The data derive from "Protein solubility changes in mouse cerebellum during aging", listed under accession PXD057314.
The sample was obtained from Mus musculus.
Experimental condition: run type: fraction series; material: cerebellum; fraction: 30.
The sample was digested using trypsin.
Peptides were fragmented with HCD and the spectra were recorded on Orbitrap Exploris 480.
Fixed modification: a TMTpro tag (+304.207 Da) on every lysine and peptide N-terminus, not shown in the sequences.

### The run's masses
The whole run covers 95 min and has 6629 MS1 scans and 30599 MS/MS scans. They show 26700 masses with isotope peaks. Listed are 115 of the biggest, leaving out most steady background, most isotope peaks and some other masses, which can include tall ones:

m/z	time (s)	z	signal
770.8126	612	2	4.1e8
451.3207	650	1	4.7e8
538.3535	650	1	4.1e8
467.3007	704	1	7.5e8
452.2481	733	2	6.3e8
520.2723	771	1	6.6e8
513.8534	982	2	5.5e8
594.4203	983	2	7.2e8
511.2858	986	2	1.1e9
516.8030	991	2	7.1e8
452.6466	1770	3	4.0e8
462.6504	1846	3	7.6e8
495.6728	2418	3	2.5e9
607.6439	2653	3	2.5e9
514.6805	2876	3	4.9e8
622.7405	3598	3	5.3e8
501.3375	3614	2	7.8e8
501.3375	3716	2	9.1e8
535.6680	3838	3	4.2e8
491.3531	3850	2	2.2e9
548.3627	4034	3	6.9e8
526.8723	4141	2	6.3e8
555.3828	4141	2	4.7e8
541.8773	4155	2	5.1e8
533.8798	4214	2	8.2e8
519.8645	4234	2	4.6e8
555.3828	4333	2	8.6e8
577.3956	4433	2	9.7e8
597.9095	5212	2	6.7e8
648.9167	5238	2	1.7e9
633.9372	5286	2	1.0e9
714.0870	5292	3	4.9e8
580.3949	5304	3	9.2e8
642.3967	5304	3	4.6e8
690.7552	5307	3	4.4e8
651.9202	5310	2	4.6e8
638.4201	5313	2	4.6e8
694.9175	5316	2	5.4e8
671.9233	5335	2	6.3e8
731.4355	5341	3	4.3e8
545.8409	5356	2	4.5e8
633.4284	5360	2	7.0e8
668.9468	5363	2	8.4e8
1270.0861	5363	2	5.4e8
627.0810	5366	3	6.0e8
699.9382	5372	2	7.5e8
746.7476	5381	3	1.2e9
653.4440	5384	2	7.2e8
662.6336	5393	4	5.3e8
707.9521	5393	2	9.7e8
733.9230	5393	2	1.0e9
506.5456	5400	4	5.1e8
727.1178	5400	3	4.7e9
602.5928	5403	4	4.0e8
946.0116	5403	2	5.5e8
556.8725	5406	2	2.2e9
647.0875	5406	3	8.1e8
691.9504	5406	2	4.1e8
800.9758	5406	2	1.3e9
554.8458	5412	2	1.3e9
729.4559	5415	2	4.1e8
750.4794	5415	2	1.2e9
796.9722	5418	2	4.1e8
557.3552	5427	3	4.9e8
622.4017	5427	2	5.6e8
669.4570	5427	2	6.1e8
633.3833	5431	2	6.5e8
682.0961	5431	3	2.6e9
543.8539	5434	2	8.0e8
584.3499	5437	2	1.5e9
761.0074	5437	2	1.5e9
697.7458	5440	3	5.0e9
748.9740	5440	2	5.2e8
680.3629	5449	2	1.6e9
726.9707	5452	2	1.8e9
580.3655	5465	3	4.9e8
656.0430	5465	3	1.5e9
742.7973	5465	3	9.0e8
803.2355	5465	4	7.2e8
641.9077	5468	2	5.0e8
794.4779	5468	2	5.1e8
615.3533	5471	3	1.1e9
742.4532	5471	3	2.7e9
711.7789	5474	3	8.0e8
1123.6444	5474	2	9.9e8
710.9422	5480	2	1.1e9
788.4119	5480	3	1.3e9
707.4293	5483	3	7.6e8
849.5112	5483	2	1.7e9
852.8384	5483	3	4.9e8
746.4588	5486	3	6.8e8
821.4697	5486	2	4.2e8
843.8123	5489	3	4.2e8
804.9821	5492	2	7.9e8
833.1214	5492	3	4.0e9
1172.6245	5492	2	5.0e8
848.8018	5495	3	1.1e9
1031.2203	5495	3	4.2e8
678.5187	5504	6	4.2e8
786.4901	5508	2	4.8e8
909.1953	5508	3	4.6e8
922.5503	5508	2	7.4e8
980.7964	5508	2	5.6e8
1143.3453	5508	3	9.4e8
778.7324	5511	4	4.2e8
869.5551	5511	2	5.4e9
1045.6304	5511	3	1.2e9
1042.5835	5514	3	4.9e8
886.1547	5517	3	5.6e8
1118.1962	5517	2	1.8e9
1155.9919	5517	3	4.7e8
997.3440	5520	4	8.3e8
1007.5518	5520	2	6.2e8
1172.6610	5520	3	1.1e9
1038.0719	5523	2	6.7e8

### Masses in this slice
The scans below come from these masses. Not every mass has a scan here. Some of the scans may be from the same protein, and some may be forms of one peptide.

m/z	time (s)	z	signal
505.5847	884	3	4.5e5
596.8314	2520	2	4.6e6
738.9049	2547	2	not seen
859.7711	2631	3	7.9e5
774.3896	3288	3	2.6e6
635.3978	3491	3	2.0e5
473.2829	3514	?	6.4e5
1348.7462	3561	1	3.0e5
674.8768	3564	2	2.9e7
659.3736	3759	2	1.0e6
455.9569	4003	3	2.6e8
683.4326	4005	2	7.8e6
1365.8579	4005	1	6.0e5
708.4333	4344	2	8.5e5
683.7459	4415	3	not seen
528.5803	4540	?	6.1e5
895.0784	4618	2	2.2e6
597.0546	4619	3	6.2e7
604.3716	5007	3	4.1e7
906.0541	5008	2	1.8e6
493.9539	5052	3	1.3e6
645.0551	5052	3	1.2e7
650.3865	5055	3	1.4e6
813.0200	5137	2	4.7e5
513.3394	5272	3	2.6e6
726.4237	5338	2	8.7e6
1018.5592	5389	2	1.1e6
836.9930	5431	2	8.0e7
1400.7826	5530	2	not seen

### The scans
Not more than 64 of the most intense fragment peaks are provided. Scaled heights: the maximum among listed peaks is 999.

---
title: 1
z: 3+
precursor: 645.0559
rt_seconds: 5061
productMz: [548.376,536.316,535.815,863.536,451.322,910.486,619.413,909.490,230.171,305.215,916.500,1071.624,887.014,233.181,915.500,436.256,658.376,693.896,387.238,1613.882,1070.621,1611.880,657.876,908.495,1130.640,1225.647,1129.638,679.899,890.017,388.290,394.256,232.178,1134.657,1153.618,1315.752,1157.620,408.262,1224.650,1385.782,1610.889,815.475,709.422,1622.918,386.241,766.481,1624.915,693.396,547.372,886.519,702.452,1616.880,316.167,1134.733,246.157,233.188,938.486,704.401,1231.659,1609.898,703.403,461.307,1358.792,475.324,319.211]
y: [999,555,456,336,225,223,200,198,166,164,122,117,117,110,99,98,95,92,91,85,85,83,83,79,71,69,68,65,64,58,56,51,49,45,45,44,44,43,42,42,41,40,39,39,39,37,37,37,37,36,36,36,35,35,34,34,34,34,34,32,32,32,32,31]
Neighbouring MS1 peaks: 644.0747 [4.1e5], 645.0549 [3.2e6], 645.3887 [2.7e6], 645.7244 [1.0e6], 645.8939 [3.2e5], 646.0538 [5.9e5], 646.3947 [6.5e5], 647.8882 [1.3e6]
Top hit: MKSDPFAPK
Probability correct: 0.99
Protein: Thyroid hormone receptor-associated protein 3 (Thrap3, Q569Z6)
Fragment matches: 305.215: cleaved tag; 316.167: int. PFA; 408.262: a1; 436.256: b1; 451.322: y1; 535.815: b4++; 536.316: b4++ iso1; 548.376: y2; 619.413: y3; 657.876: b6++; 658.376: b6++ iso1; 693.396: b7++; 766.481: y4; 863.536: y5; 1070.621: b4; 1385.782: b7

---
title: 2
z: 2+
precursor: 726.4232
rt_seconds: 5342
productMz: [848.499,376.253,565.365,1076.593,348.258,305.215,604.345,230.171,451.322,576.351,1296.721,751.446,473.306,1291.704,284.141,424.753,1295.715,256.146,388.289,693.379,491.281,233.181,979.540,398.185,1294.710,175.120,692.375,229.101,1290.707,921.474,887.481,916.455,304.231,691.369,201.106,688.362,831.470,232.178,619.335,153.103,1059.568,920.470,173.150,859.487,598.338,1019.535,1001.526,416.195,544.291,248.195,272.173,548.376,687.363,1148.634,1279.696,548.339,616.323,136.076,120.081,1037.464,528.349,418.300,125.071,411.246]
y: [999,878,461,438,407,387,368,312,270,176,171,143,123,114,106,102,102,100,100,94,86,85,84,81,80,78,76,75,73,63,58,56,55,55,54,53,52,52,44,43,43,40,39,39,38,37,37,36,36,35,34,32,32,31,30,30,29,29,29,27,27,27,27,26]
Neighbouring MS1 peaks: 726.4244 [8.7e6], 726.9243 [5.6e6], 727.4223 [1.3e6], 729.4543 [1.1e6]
Top hit: APMPWNK
Probability correct: 0.99
Protein: RNA cytosine C(5)-methyltransferase NSUN2 (Nsun2, Q1HFZ0)
Fragment matches: 201.106: int. PM-CO; 229.101: int. PM; 256.146: int. PW-CO; 284.141: int. PW; 305.215: cleaved tag; 348.258: a1; 376.253: b1; 398.185: int. PWN; 424.753: y4++; 451.322: y1; 473.306: b2; 548.339: y2-NH3; 565.365: y2; 576.351: a3; 604.345: b3; 751.446: y3; 831.470: y4-NH3; 848.499: y4; 859.487: a5; 887.481: b5; 979.540: y5; 1001.526: b6; 1059.568: y6-NH3; 1076.593: y6

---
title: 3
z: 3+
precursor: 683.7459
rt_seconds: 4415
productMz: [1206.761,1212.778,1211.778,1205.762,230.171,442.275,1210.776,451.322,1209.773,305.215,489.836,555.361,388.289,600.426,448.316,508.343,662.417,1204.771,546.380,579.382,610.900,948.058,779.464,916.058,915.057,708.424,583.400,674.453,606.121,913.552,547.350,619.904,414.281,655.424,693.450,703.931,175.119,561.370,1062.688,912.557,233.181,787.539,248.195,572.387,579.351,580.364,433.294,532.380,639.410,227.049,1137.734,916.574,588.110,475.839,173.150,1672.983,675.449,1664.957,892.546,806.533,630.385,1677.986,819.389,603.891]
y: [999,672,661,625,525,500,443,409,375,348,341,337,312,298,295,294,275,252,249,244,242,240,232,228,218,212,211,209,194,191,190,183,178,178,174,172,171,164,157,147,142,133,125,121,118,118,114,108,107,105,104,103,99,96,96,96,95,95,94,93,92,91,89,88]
Top hit: KSVM(ox)SLAEAGK
Probability correct: 0.90
Protein: Calretinin (Calb2, Q08331)
Fragment matches: 305.215: cleaved tag; 451.322: y1; 508.343: y2; 561.370: y3-H2O; 579.351: b5++; 579.382: y3; 662.417: parent-CH4SO+++; 708.424: y4; 779.464: y5; 892.546: y6

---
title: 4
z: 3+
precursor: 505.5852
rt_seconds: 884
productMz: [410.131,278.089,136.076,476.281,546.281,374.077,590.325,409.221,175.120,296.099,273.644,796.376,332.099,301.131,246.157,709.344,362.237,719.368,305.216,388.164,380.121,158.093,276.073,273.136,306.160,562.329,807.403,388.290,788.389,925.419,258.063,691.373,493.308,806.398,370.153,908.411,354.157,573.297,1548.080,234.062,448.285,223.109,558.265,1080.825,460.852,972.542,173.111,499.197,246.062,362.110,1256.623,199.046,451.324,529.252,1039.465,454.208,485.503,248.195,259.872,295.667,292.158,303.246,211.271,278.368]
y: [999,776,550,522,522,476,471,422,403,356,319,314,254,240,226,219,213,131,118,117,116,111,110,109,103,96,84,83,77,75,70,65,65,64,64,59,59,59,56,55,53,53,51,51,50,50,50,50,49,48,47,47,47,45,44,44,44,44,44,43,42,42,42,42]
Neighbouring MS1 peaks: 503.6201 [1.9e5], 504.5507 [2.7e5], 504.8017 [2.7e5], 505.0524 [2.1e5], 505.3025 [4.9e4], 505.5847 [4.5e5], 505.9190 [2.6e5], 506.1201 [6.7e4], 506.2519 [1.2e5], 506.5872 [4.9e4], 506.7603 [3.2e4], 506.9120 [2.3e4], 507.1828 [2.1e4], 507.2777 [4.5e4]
Top hit: GNNESYHYAR
Probability correct: 0.99
Protein: 1,4-alpha-glucan-branching enzyme (Gbe1, Q9D6Y9)
Fragment matches: 136.076: Imm-Y; 158.093: y1-NH3; 175.120: y1; 246.157: y2; 273.136: int. YH-CO; 273.644: y4++; 301.131: int. YH; 305.216: cleaved tag; 362.237: b1; 370.153: int. SYH-H2O; 388.164: int. SYH; 409.221: y3; 448.285: a2; 454.208: y7-H2O++; 476.281: b2; 529.252: y4-NH3; 546.281: y4; 562.329: a3; 573.297: b3-NH3; 590.325: b3; 691.373: a4; 709.344: y5; 719.368: b4; 788.389: b5-H2O; 796.376: y6; 806.398: b5; 925.419: y7; 1039.465: y8

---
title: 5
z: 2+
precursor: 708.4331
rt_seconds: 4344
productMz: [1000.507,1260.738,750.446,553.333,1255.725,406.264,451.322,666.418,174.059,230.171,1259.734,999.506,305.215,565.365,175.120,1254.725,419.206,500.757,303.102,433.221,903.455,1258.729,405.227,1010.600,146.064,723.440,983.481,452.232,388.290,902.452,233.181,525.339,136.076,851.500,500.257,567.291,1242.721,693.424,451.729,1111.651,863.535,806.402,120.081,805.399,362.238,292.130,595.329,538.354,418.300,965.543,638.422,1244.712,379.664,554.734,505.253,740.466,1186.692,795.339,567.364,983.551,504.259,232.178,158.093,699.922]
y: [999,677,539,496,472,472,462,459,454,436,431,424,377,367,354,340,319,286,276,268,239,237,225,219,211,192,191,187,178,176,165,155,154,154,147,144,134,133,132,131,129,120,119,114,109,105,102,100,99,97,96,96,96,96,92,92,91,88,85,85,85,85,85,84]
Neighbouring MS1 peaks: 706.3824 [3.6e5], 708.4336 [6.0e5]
Top hit: TFLGQNK
Probability correct: 0.99
Protein: Protein RUFY3 (Rufy3, Q9D394)
Fragment matches: 120.081: Imm-F; 305.215: cleaved tag; 406.264: b1; 451.322: y1; 525.339: a2; 553.333: b2; 565.365: y2; 638.422: a3; 666.418: b3; 693.424: y3; 699.922: parent-NH3++; 723.440: b4; 750.446: y4; 851.500: b5; 863.535: y5; 965.543: b6; 1010.600: y6

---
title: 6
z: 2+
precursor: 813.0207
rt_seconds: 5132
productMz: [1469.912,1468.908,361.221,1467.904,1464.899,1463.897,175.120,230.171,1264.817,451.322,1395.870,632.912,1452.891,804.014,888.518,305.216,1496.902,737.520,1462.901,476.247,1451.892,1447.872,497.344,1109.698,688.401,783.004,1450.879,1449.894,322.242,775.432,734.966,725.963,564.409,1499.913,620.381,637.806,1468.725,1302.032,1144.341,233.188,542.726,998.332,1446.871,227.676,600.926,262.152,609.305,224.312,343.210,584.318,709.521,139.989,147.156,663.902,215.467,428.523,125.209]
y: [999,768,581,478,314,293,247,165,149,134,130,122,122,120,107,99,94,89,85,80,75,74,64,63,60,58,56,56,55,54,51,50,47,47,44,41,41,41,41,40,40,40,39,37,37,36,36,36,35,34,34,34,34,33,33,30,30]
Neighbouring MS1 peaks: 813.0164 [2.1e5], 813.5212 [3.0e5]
Top hit: KLSLVDVSR
Probability correct: 0.99
Protein: SPRY domain-containing protein 4 (Spryd4, Q91WK1)
Fragment matches: 175.120: y1; 262.152: y2; 305.216: cleaved tag; 343.210: y3-H2O; 361.221: y3; 476.247: y4; 632.912: b6++; 688.401: y6; 709.521: a1; 725.963: b8++; 737.520: b1; 775.432: y7; 804.014: parent-H2O++; 888.518: y8; 1264.817: b6

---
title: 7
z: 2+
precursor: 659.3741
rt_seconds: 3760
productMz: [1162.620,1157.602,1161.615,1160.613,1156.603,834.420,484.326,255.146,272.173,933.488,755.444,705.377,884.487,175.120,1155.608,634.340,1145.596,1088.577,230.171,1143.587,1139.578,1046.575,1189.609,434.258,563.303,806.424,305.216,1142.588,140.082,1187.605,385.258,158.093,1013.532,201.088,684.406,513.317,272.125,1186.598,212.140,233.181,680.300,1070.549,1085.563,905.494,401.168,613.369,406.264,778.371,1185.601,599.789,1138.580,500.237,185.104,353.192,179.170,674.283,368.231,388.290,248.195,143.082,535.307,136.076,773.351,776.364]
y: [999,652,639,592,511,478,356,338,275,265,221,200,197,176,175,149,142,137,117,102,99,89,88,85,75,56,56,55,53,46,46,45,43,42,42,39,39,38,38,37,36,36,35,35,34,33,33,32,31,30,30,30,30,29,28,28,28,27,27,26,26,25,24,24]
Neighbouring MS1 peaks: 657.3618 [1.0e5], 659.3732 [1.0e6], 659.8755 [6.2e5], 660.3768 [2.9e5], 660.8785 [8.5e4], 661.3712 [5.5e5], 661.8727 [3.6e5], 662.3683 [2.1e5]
Top hit: EEAAEVLPR
Probability correct: 0.99
Protein: Receptor-type tyrosine-protein phosphatase-like N (Ptprn, Q60673)
Fragment matches: 158.093: y1-NH3; 175.120: y1; 255.146: y2-NH3; 272.125: int. EAA; 272.173: y2; 305.216: cleaved tag; 368.231: y3-NH3; 385.258: y3; 401.168: int. EAAE; 406.264: a1; 434.258: b1; 484.326: y4; 535.307: a2; 563.303: b2; 613.369: y5; 634.340: b3; 684.406: y6; 705.377: b4; 755.444: y7; 806.424: a5; 834.420: b5; 884.487: y8; 905.494: a6; 933.488: b6; 1046.575: b7

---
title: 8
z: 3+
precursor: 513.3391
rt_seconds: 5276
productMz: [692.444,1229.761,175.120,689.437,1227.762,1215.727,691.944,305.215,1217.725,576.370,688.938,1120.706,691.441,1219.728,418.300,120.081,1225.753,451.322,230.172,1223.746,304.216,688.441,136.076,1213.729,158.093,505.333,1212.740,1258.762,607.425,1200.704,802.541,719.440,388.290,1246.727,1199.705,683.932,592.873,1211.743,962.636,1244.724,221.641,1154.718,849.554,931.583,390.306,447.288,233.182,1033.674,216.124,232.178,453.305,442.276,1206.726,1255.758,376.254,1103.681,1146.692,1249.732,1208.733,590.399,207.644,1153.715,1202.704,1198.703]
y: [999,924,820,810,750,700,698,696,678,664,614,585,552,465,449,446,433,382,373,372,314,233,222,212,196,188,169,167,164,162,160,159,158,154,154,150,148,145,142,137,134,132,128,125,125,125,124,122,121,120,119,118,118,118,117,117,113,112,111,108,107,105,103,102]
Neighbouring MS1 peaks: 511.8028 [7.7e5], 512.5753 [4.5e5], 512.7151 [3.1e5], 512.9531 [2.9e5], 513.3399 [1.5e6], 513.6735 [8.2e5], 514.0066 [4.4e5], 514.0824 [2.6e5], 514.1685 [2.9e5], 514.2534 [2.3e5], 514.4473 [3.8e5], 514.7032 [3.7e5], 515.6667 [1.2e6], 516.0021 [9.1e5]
Top hit: ISAIIEKR
Probability correct: 0.99
Protein: Protein Red (Ik, Q9Z1M8)
Fragment matches: 158.093: y1-NH3; 175.120: y1; 304.216: y2++; 305.215: cleaved tag; 390.306: a1; 418.300: b1; 505.333: b2; 576.370: b3; 590.399: y2-NH3; 607.425: y2; 719.440: y3-NH3; 802.541: b5; 849.554: y4; 931.583: b6; 962.636: y5; 1033.674: y6; 1103.681: y7-NH3; 1120.706: y7

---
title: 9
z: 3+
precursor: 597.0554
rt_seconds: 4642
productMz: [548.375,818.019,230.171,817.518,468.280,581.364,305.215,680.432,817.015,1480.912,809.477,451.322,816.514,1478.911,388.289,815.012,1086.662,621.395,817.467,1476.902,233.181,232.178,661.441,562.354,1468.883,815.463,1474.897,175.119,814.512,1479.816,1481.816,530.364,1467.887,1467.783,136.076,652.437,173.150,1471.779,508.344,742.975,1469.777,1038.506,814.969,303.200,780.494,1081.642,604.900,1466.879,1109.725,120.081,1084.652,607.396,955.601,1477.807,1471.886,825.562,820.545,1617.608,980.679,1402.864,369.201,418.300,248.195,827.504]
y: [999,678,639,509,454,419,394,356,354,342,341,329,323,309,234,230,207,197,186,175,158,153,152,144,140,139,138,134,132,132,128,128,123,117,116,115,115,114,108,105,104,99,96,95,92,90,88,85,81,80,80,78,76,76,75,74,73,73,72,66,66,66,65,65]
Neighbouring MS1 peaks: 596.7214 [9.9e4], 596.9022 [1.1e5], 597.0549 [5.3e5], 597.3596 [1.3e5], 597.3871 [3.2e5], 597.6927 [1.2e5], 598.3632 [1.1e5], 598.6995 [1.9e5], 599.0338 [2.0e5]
Top hit: YLVEKPK
Probability correct: 0.99
Protein: Actin-related protein 10 (Actr10, Q9QZB7)
Fragment matches: 136.076: Imm-Y; 305.215: cleaved tag; 451.322: y1; 468.280: b1; 530.364: y2-H2O; 548.375: y2; 581.364: b2; 604.900: y5++; 621.395: b5++; 652.437: a3; 661.441: y6++; 680.432: b3; 809.477: b4; 980.679: y3; 1109.725: y4

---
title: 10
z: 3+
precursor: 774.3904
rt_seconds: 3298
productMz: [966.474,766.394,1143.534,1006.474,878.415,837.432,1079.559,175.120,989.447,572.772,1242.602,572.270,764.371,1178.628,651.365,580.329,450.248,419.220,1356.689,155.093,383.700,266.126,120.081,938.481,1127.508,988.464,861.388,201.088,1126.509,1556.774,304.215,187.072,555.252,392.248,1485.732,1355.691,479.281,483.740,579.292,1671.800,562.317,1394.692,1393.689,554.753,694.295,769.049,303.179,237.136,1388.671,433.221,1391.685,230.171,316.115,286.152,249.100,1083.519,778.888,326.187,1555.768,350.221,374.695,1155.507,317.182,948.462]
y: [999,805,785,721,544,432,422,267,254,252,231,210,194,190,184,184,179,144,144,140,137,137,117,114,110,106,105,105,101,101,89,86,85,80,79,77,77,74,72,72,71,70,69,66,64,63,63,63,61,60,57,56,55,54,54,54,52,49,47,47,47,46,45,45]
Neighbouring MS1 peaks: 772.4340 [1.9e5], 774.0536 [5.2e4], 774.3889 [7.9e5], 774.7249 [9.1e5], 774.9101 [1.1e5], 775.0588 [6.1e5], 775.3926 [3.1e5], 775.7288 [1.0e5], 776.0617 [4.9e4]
Top hit: SSTADAELVHQNGQEFQR
Probability correct: 0.99
Protein: E3 ubiquitin-protein ligase Praja-2 (Pja2, Q80U04)
Fragment matches: 120.081: Imm-F; 175.120: y1; 187.072: int. AD; 201.088: int. AE; 237.136: int. VH; 266.126: int. HQ; 286.152: y2-NH3; 303.179: y2; 316.115: int. DAE; 350.221: int. LVH; 392.248: b1; 433.221: y3-NH3; 450.248: y3; 479.281: b2; 562.317: b3-H2O; 572.270: y9++; 572.772: y9++ iso1; 579.292: y4; 580.329: b3; 651.365: b4; 764.371: y6; 766.394: b5; 837.432: b6; 861.388: y7-NH3; 878.415: y7; 938.481: a7; 948.462: b7-H2O; 966.474: b7; 988.464: y8-H2O; 989.447: y8-NH3; 1006.474: y8; 1079.559: b8; 1126.509: y9-NH3; 1127.508: y9-NH3 iso1; 1143.534: y9; 1178.628: b9; 1242.602: y10; 1355.691: y11; 1555.768: y13

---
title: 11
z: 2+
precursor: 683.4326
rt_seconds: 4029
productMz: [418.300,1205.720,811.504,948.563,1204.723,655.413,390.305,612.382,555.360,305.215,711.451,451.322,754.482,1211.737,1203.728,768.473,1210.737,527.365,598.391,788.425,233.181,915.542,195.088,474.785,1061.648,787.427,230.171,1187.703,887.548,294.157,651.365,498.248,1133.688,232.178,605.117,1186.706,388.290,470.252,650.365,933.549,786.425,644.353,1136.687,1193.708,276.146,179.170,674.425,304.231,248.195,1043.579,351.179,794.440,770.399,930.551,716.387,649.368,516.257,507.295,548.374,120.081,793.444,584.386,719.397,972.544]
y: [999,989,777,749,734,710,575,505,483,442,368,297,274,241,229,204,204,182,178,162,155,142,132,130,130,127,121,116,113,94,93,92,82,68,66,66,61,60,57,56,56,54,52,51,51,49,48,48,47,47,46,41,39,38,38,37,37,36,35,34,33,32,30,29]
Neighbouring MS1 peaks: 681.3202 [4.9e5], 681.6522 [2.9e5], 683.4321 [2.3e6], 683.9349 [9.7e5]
Top hit: IHGVGFK
Probability correct: 0.99
Protein: Large ribosomal subunit protein eL31 (Rpl31, P62900)
Fragment matches: 120.081: Imm-F; 195.088: int. HG; 294.157: int. HGV; 305.215: cleaved tag; 351.179: int. HGVG; 390.305: a1; 418.300: b1; 451.322: y1; 474.785: y6++; 527.365: a2; 555.360: b2; 584.386: a3; 598.391: y2; 612.382: b3; 655.413: y3; 674.425: parent-H2O++; 711.451: b4; 754.482: y4; 768.473: b5; 811.504: y5; 887.548: a6; 915.542: b6; 948.563: y6

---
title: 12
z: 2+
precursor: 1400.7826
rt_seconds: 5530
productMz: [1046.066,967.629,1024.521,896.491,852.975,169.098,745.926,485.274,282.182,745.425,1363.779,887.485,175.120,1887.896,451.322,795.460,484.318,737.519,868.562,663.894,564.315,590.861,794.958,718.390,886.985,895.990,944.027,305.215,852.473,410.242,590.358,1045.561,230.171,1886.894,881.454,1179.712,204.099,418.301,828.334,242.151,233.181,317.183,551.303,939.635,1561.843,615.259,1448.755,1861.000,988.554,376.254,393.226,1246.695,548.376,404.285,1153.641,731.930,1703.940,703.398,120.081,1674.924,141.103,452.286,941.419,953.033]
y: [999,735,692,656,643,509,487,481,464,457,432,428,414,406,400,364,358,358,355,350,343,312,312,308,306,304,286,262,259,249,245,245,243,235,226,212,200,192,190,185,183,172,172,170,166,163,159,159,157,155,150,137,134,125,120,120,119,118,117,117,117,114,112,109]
Top hit: KMVPDFYVDSIADLLPALQG
Probability correct: 0.99
Protein: Glycerol-3-phosphate phosphatase (Pgp, Q8CHP8)
Fragment matches: 120.081: Imm-F; 204.099: y2; 282.182: int. LPA; 305.215: cleaved tag; 317.183: y3; 410.242: int. PALQ; 485.274: y5; 737.519: b1; 868.562: b2; 886.985: b10-H2O++; 887.485: b10-H2O++ iso1; 895.990: b10++; 939.635: a3; 944.027: b11-NH3++; 967.629: b3; 1045.561: b13++; 1179.712: b5; 1703.940: b9

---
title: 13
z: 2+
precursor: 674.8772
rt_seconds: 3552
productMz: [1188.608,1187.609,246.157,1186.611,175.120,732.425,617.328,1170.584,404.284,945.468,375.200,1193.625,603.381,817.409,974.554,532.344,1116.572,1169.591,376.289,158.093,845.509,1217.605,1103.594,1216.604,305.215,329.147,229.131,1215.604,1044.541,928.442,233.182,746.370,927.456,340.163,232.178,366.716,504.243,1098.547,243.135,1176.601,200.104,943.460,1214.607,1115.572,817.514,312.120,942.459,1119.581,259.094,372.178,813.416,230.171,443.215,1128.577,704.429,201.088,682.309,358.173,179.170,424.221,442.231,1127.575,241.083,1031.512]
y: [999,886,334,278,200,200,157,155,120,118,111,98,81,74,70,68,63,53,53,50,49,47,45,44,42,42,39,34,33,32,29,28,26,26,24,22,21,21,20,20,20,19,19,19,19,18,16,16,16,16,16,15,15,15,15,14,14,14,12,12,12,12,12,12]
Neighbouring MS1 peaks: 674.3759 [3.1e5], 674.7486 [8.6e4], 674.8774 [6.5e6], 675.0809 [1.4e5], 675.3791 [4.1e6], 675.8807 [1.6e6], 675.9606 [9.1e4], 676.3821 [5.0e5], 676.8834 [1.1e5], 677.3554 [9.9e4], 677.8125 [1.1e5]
Top hit: VQAELEEAR
Probability correct: 0.99
Protein: Lamin-B2 (Lmnb2, P21619)
Fragment matches: 158.093: y1-NH3; 175.120: y1; 229.131: y2-NH3; 246.157: y2; 305.215: cleaved tag; 329.147: int. QAE; 358.173: y3-NH3; 372.178: int. ELE; 375.200: y3; 376.289: a1; 404.284: b1; 442.231: int. QAEL; 443.215: int. AELE; 504.243: y4; 532.344: b2; 603.381: b3; 617.328: y5; 704.429: a4; 732.425: b4; 746.370: y6; 817.409: y7; 817.514: a5; 845.509: b5; 927.456: y8-H2O; 928.442: y8-NH3; 945.468: y8; 974.554: b6; 1103.594: b7

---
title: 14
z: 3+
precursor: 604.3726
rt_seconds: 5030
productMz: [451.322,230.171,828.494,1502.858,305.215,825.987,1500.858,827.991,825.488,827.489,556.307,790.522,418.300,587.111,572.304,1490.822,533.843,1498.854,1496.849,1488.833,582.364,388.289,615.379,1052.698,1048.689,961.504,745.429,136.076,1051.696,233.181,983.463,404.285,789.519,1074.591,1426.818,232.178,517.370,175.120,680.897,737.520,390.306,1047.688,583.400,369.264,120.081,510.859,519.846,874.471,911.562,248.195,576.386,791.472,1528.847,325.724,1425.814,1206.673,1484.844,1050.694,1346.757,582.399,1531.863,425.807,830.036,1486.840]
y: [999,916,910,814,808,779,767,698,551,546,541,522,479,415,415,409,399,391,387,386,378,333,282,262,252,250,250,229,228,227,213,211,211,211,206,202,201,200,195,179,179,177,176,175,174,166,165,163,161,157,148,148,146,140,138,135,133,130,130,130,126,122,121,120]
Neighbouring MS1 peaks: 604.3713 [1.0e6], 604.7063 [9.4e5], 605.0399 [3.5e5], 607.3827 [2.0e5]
Top hit: KLSEYMK
Probability correct: 0.99
Protein: Protein RUFY3 (Rufy3, Q9D394)
Fragment matches: 136.076: Imm-Y; 305.215: cleaved tag; 369.264: b1++; 425.807: b2++; 451.322: y1; 533.843: b4++; 582.364: y2; 615.379: b5++; 680.897: b6++; 737.520: b1; 745.429: y3; 874.471: y4; 961.504: y5; 1074.591: y6

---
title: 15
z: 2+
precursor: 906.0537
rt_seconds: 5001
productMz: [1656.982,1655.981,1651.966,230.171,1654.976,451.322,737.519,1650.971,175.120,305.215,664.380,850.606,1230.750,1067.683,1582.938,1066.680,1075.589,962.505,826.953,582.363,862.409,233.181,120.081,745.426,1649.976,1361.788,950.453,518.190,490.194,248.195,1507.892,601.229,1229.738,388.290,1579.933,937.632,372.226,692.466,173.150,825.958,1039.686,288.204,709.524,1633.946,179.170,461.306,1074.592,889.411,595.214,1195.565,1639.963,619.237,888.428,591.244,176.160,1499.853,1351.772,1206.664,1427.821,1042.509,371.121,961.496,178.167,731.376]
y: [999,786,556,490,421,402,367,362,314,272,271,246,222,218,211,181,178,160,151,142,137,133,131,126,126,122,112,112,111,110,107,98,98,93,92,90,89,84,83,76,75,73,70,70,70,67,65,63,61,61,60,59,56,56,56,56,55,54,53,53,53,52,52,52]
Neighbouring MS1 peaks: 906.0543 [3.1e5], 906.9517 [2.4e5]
The same neutral mass as scan 14, in a different charge state and at about the same time. The peaks in common include scan 14's b1, y1, y2, y3, y5 and y6.
Top hit: KLSEYMK
Probability correct: 0.99
Protein: Protein RUFY3 (Rufy3, Q9D394)
Fragment matches: 305.215: cleaved tag; 451.322: y1; 582.363: y2; 709.524: a1; 737.519: b1; 745.426: y3; 850.606: b2; 937.632: b3; 961.496: y5; 1066.680: b4; 1067.683: b4 iso1; 1074.592: y6; 1229.738: b5

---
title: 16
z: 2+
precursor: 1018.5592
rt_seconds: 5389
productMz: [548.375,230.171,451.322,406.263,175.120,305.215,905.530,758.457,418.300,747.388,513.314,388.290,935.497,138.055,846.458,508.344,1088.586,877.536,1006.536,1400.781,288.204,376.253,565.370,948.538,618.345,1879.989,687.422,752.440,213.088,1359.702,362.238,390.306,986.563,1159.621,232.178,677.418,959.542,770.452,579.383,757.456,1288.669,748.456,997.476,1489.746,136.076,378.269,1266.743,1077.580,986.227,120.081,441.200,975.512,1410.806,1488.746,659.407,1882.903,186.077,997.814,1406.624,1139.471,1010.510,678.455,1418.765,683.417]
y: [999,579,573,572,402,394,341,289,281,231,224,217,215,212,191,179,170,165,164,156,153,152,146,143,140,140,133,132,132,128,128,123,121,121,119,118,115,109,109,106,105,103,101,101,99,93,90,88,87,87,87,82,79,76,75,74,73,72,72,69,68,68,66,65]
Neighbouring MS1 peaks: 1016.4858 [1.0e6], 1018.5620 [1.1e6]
Top hit: TPDEVLEAEAEPK
Probability correct: 0.99
Protein: Eukaryotic translation initiation factor 4 gamma 3 (Eif4g3, Q80XI3)
Fragment matches: 305.215: cleaved tag; 378.269: a1; 406.263: b1; 441.200: int. PDEV; 451.322: y1; 548.375: y2; 618.345: b3; 659.407: y3-H2O; 677.418: y3; 747.388: b4; 748.456: y4; 846.458: b5; 948.538: y6; 959.542: b6; 1077.580: y7; 1088.586: b7; 1159.621: b8; 1288.669: b9; 1359.702: b10; 1418.765: y10; 1488.746: b11; 1489.746: b11 iso1

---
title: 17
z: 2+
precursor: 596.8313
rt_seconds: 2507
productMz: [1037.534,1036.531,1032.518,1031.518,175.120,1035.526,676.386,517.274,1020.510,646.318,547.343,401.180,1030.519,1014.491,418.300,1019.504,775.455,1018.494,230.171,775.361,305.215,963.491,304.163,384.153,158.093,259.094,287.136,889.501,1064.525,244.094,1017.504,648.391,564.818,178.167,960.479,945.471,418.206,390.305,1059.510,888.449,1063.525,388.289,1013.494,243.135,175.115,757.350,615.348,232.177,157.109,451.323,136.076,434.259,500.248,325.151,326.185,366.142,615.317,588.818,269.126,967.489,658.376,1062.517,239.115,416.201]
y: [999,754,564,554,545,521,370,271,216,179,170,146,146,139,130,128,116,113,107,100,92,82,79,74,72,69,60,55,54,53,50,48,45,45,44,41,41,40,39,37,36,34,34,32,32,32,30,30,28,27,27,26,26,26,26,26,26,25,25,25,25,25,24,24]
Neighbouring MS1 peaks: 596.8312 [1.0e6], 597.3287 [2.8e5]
Top hit: LEEVNER
Probability correct: 0.99
Protein: Transient receptor potential cation channel subfamily M member 3 (Trpm3, J9SQF3)
Fragment matches: 157.109: y1-H2O; 158.093: y1-NH3; 175.120: y1; 287.136: y2-NH3; 304.163: y2; 305.215: cleaved tag; 390.305: a1; 401.180: y3-NH3; 418.206: y3; 418.300: b1; 500.248: y4-NH3; 517.274: y4; 547.343: b2; 646.318: y5; 648.391: a3; 658.376: b3-H2O; 676.386: b3; 757.350: y6-H2O; 775.361: y6; 775.455: b4; 889.501: b5

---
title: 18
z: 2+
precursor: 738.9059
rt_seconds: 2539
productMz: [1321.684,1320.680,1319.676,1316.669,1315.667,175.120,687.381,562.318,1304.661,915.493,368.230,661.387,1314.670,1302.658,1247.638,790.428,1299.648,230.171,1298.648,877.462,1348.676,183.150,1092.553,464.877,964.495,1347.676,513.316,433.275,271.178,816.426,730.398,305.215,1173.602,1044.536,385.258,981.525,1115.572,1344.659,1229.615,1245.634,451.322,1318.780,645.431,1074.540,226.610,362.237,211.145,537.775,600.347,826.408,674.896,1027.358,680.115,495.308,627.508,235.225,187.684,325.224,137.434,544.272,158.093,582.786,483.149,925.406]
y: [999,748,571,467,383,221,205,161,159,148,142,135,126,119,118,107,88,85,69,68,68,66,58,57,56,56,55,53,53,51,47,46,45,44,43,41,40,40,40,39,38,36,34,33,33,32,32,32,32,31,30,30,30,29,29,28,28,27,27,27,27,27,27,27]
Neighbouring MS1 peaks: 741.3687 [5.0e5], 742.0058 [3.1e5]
Top hit: GAEVESSQPLR
Probability correct: 0.99
Protein: Cation-independent mannose-6-phosphate receptor (Igf2r, Q07113)
Fragment matches: 158.093: y1-NH3; 175.120: y1; 271.178: y2-NH3; 305.215: cleaved tag; 362.237: b1; 368.230: y3-NH3; 385.258: y3; 433.275: b2; 495.308: y4-H2O; 513.316: y4; 562.318: b3; 600.347: y5; 661.387: b4; 687.381: y6; 730.398: parent-NH3++; 790.428: b5; 816.426: y7; 877.462: b6; 915.493: y8; 964.495: b7; 1044.536: y9; 1074.540: b8-H2O; 1092.553: b8; 1115.572: y10

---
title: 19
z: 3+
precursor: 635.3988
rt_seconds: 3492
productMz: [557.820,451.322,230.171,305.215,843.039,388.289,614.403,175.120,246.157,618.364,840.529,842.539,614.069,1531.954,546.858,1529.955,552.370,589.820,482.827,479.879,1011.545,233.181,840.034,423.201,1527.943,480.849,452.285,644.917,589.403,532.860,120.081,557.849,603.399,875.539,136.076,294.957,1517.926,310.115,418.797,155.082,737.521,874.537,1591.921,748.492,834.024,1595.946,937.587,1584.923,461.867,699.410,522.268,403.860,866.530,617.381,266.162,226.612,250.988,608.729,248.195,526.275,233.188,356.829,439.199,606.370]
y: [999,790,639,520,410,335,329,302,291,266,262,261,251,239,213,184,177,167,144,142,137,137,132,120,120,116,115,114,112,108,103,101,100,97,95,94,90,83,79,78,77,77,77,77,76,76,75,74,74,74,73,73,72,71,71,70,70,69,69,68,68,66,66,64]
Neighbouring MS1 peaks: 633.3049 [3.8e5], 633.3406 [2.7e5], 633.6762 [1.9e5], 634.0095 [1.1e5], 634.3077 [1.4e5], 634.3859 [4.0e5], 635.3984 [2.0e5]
Top hit: KVQQLM(ox)TK
Probability correct: 0.90
Protein: Eukaryotic translation initiation factor 4 gamma 3 (Eif4g3, Q80XI3)
Fragment matches: 305.215: cleaved tag; 418.797: b2++; 451.322: y1; 482.827: b3++; 546.858: b4++; 552.370: y2; 603.399: b5++; 614.069: parent-CH4SO+++; 614.403: parent-CH4SO+++ iso1; 699.410: y3; 737.521: b1; 748.492: y4-CH4SO

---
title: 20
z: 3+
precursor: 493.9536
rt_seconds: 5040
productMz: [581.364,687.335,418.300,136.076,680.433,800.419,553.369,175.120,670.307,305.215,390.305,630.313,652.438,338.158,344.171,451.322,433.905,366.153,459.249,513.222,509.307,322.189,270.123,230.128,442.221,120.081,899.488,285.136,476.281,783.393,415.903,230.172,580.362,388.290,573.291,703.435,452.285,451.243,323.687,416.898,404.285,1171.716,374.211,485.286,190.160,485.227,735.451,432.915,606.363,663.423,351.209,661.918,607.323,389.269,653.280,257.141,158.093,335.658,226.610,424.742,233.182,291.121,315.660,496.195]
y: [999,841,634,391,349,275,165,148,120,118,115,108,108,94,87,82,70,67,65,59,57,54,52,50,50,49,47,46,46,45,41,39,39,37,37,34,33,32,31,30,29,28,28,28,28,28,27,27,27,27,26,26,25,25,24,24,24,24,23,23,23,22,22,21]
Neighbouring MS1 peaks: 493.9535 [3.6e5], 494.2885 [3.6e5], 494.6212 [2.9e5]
Top hit: LYVIGGNHFR
Probability correct: 0.99
Protein: Kelch-like protein 9 (Klhl9, Q6ZPT1) (or a close relative)
Fragment matches: 120.081: Imm-F; 136.076: Imm-Y; 158.093: y1-NH3; 175.120: y1; 230.128: y3++; 257.141: int. HF-CO; 285.136: int. HF; 305.215: cleaved tag; 315.660: y5++; 322.189: y2; 335.658: y6-NH3++; 344.171: y6++; 366.153: int. GGNH; 390.305: a1; 418.300: b1; 442.221: y3-NH3; 459.249: y3; 553.369: a2; 573.291: y4; 581.364: b2; 630.313: y5; 652.438: a3; 670.307: y6-NH3; 680.433: b3; 687.335: y6; 783.393: y7-NH3; 800.419: y7; 899.488: y8

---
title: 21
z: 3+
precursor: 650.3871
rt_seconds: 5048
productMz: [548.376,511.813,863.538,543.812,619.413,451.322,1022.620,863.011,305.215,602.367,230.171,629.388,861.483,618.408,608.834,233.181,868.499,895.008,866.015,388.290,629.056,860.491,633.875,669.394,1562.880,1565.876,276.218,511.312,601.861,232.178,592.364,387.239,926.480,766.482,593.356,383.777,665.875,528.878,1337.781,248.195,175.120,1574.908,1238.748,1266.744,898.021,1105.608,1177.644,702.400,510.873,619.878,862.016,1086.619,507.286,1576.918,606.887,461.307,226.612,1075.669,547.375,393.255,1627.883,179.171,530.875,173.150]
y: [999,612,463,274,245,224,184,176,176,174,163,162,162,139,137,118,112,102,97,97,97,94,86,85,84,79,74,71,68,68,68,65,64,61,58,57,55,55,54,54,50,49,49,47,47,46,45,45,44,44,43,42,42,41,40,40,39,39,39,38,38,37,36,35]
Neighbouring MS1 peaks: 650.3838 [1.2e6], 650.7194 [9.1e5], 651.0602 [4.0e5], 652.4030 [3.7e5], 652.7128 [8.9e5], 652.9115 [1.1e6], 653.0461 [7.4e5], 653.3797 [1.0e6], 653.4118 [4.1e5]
Compared with scan 1, the neutral mass is about 15.99 Da heavier. The peaks in common include scan 1's y1, y2, y3, y4 and y5. Shifted by that mass, divided by the ion's charge: that scan's b4 to 1086.619, b4++ to 543.812, b6++ to 665.875.
Top hit: M(ox)KSDPFAPK
Probability correct: 0.99
Protein: Thyroid hormone receptor-associated protein 3 (Thrap3, Q569Z6)
Fragment matches: 305.215: cleaved tag; 451.322: y1; 543.812: b4++; 548.376: y2; 619.413: y3; 629.056: parent-CH4SO+++; 629.388: parent-CH4SO+++ iso1; 665.875: b6++; 766.482: y4; 863.538: y5; 1022.620: b4-CH4SO; 1086.619: b4; 1266.744: b6-CH4SO; 1337.781: b7-CH4SO

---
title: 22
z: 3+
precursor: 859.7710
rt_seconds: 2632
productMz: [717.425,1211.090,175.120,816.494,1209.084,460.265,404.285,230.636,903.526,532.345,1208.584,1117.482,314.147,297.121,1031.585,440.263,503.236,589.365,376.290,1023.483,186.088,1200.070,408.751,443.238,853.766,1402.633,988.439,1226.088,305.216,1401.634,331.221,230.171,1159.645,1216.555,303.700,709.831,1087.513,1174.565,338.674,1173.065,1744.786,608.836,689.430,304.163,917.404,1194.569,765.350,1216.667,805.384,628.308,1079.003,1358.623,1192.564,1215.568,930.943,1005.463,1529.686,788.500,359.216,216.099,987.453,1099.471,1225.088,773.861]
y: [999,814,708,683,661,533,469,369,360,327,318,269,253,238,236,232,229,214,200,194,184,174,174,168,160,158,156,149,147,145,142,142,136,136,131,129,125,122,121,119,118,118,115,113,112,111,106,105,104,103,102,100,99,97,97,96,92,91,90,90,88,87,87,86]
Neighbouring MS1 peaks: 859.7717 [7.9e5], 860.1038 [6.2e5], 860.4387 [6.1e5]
Top hit: VQGQVSQQGQVEAEETDERR
Probability correct: 0.99
Protein: Leukocyte receptor cluster member 1 homolog (Leng1, Q9DB98)
Fragment matches: 175.120: y1; 186.088: int. QG; 216.099: int. SQ; 230.636: y3++; 305.216: cleaved tag; 314.147: int. QGQ; 331.221: y2; 338.674: y5++; 376.290: a1; 404.285: b1; 443.238: y3-NH3; 460.265: y3; 503.236: y8++; 532.345: b2; 589.365: b3; 689.430: a4; 709.831: y12++; 717.425: b4; 765.350: y13-NH3++; 773.861: y13++; 788.500: a5; 805.384: y6; 816.494: b5; 853.766: parent-H2O+++; 903.526: b6; 917.404: y7-NH3; 930.943: y16++; 987.453: y8-H2O; 988.439: y8-NH3; 1005.463: y8; 1023.483: y18++; 1031.585: b7; 1079.003: y19-NH3++; 1087.513: y19++; 1117.482: y9-NH3; 1159.645: b8; 1215.568: y10-H2O; 1216.555: y10-NH3; 1216.667: b9; 1401.634: y12-NH3; 1402.633: y12-NH3 iso1; 1529.686: y13-NH3; 1744.786: y15-NH3

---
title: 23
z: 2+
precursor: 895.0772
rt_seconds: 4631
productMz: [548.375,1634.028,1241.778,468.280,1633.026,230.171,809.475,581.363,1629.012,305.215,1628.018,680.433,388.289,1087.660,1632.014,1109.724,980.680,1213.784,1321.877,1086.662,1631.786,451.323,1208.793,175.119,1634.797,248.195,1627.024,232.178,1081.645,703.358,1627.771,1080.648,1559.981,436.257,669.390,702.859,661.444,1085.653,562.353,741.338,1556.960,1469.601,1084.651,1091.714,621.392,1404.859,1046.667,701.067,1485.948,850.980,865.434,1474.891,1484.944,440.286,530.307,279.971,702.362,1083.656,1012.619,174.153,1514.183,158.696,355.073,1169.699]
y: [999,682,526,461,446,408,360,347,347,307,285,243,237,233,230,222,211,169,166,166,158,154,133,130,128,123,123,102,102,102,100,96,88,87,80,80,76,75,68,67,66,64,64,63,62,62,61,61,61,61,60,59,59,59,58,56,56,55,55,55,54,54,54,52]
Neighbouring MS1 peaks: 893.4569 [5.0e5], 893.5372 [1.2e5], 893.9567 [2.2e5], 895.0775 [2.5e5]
The same neutral mass as scan 9, at another charge and at about the same time. Recurring here: that scan's b3, b4, b5++, y1, y2, y3, y4 and y6++.
Top hit: YLVEKPK
Probability correct: 0.99
Protein: Actin-related protein 10 (Actr10, Q9QZB7)
Fragment matches: 305.215: cleaved tag; 440.286: a1; 451.323: y1; 468.280: b1; 548.375: y2; 581.363: b2; 621.392: b5++; 661.444: y6++; 680.433: b3; 809.475: b4; 980.680: y3; 1091.714: y4-H2O; 1109.724: y4; 1208.793: y5; 1213.784: a5; 1241.778: b5; 1321.877: y6

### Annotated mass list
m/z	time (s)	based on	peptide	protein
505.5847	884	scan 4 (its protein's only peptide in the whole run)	GNNESYHYAR	Gbe1 (rests on one peptide)
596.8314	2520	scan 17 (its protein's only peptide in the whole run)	LEEVNER	Trpm3 (rests on one peptide)
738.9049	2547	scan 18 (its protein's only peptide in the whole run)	GAEVESSQPLR	Igf2r (rests on one peptide)
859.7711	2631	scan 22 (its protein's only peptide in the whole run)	VQGQVSQQGQVEAEETDERR	Leng1 (rests on one peptide)
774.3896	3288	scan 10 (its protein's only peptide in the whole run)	SSTADAELVHQNGQEFQR	Pja2 (rests on one peptide)
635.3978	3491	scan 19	KVQQLM(ox)TK	Eif4g3
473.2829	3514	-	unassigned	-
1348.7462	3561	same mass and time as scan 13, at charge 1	VQAELEEAR	Lmnb2
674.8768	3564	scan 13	VQAELEEAR	Lmnb2
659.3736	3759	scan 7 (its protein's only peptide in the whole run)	EEAAEVLPR	Ptprn (rests on one peptide)
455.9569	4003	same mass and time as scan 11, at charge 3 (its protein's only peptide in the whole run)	IHGVGFK	Rpl31 (rests on one peptide)
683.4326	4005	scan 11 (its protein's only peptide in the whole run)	IHGVGFK	Rpl31 (rests on one peptide)
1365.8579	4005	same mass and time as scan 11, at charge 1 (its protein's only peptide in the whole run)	IHGVGFK	Rpl31 (rests on one peptide)
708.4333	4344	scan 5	TFLGQNK	Rufy3
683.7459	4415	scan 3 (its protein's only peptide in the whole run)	KSVM(ox)SLAEAGK	Calb2 (rests on one peptide)
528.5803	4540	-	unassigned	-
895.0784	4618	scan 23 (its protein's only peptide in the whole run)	YLVEKPK	Actr10 (rests on one peptide)
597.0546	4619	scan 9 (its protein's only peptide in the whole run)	YLVEKPK	Actr10 (rests on one peptide)
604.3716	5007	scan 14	KLSEYMK	Rufy3
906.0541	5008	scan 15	KLSEYMK	Rufy3
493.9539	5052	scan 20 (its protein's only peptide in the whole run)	LYVIGGNHFR	Klhl9 (or a close relative) (rests on one peptide)
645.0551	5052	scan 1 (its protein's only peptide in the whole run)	MKSDPFAPK	Thrap3 (rests on one peptide)
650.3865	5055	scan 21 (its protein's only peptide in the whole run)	M(ox)KSDPFAPK	Thrap3 (rests on one peptide)
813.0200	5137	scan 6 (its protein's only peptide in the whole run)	KLSLVDVSR	Spryd4 (rests on one peptide)
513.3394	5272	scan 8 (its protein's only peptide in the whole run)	ISAIIEKR	Ik (rests on one peptide)
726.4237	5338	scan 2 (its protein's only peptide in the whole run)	APMPWNK	Nsun2 (rests on one peptide)
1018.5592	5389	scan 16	TPDEVLEAEAEPK	Eif4g3
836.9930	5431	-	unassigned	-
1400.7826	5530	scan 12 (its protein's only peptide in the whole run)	KMVPDFYVDSIADLLPALQG	Pgp (rests on one peptide)

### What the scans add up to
- Scans 5, 14 and 15: 2 peptides of Protein RUFY3 (Rufy3, Q9D394). These scans cover residues 121-127 and 175-181 of its 469 residues.
- Scans 16 and 19: 2 peptides of Eukaryotic translation initiation factor 4 gamma 3 (Eif4g3, Q80XI3). These scans cover residues 513-525 and 1008-1015 of its 1579 residues.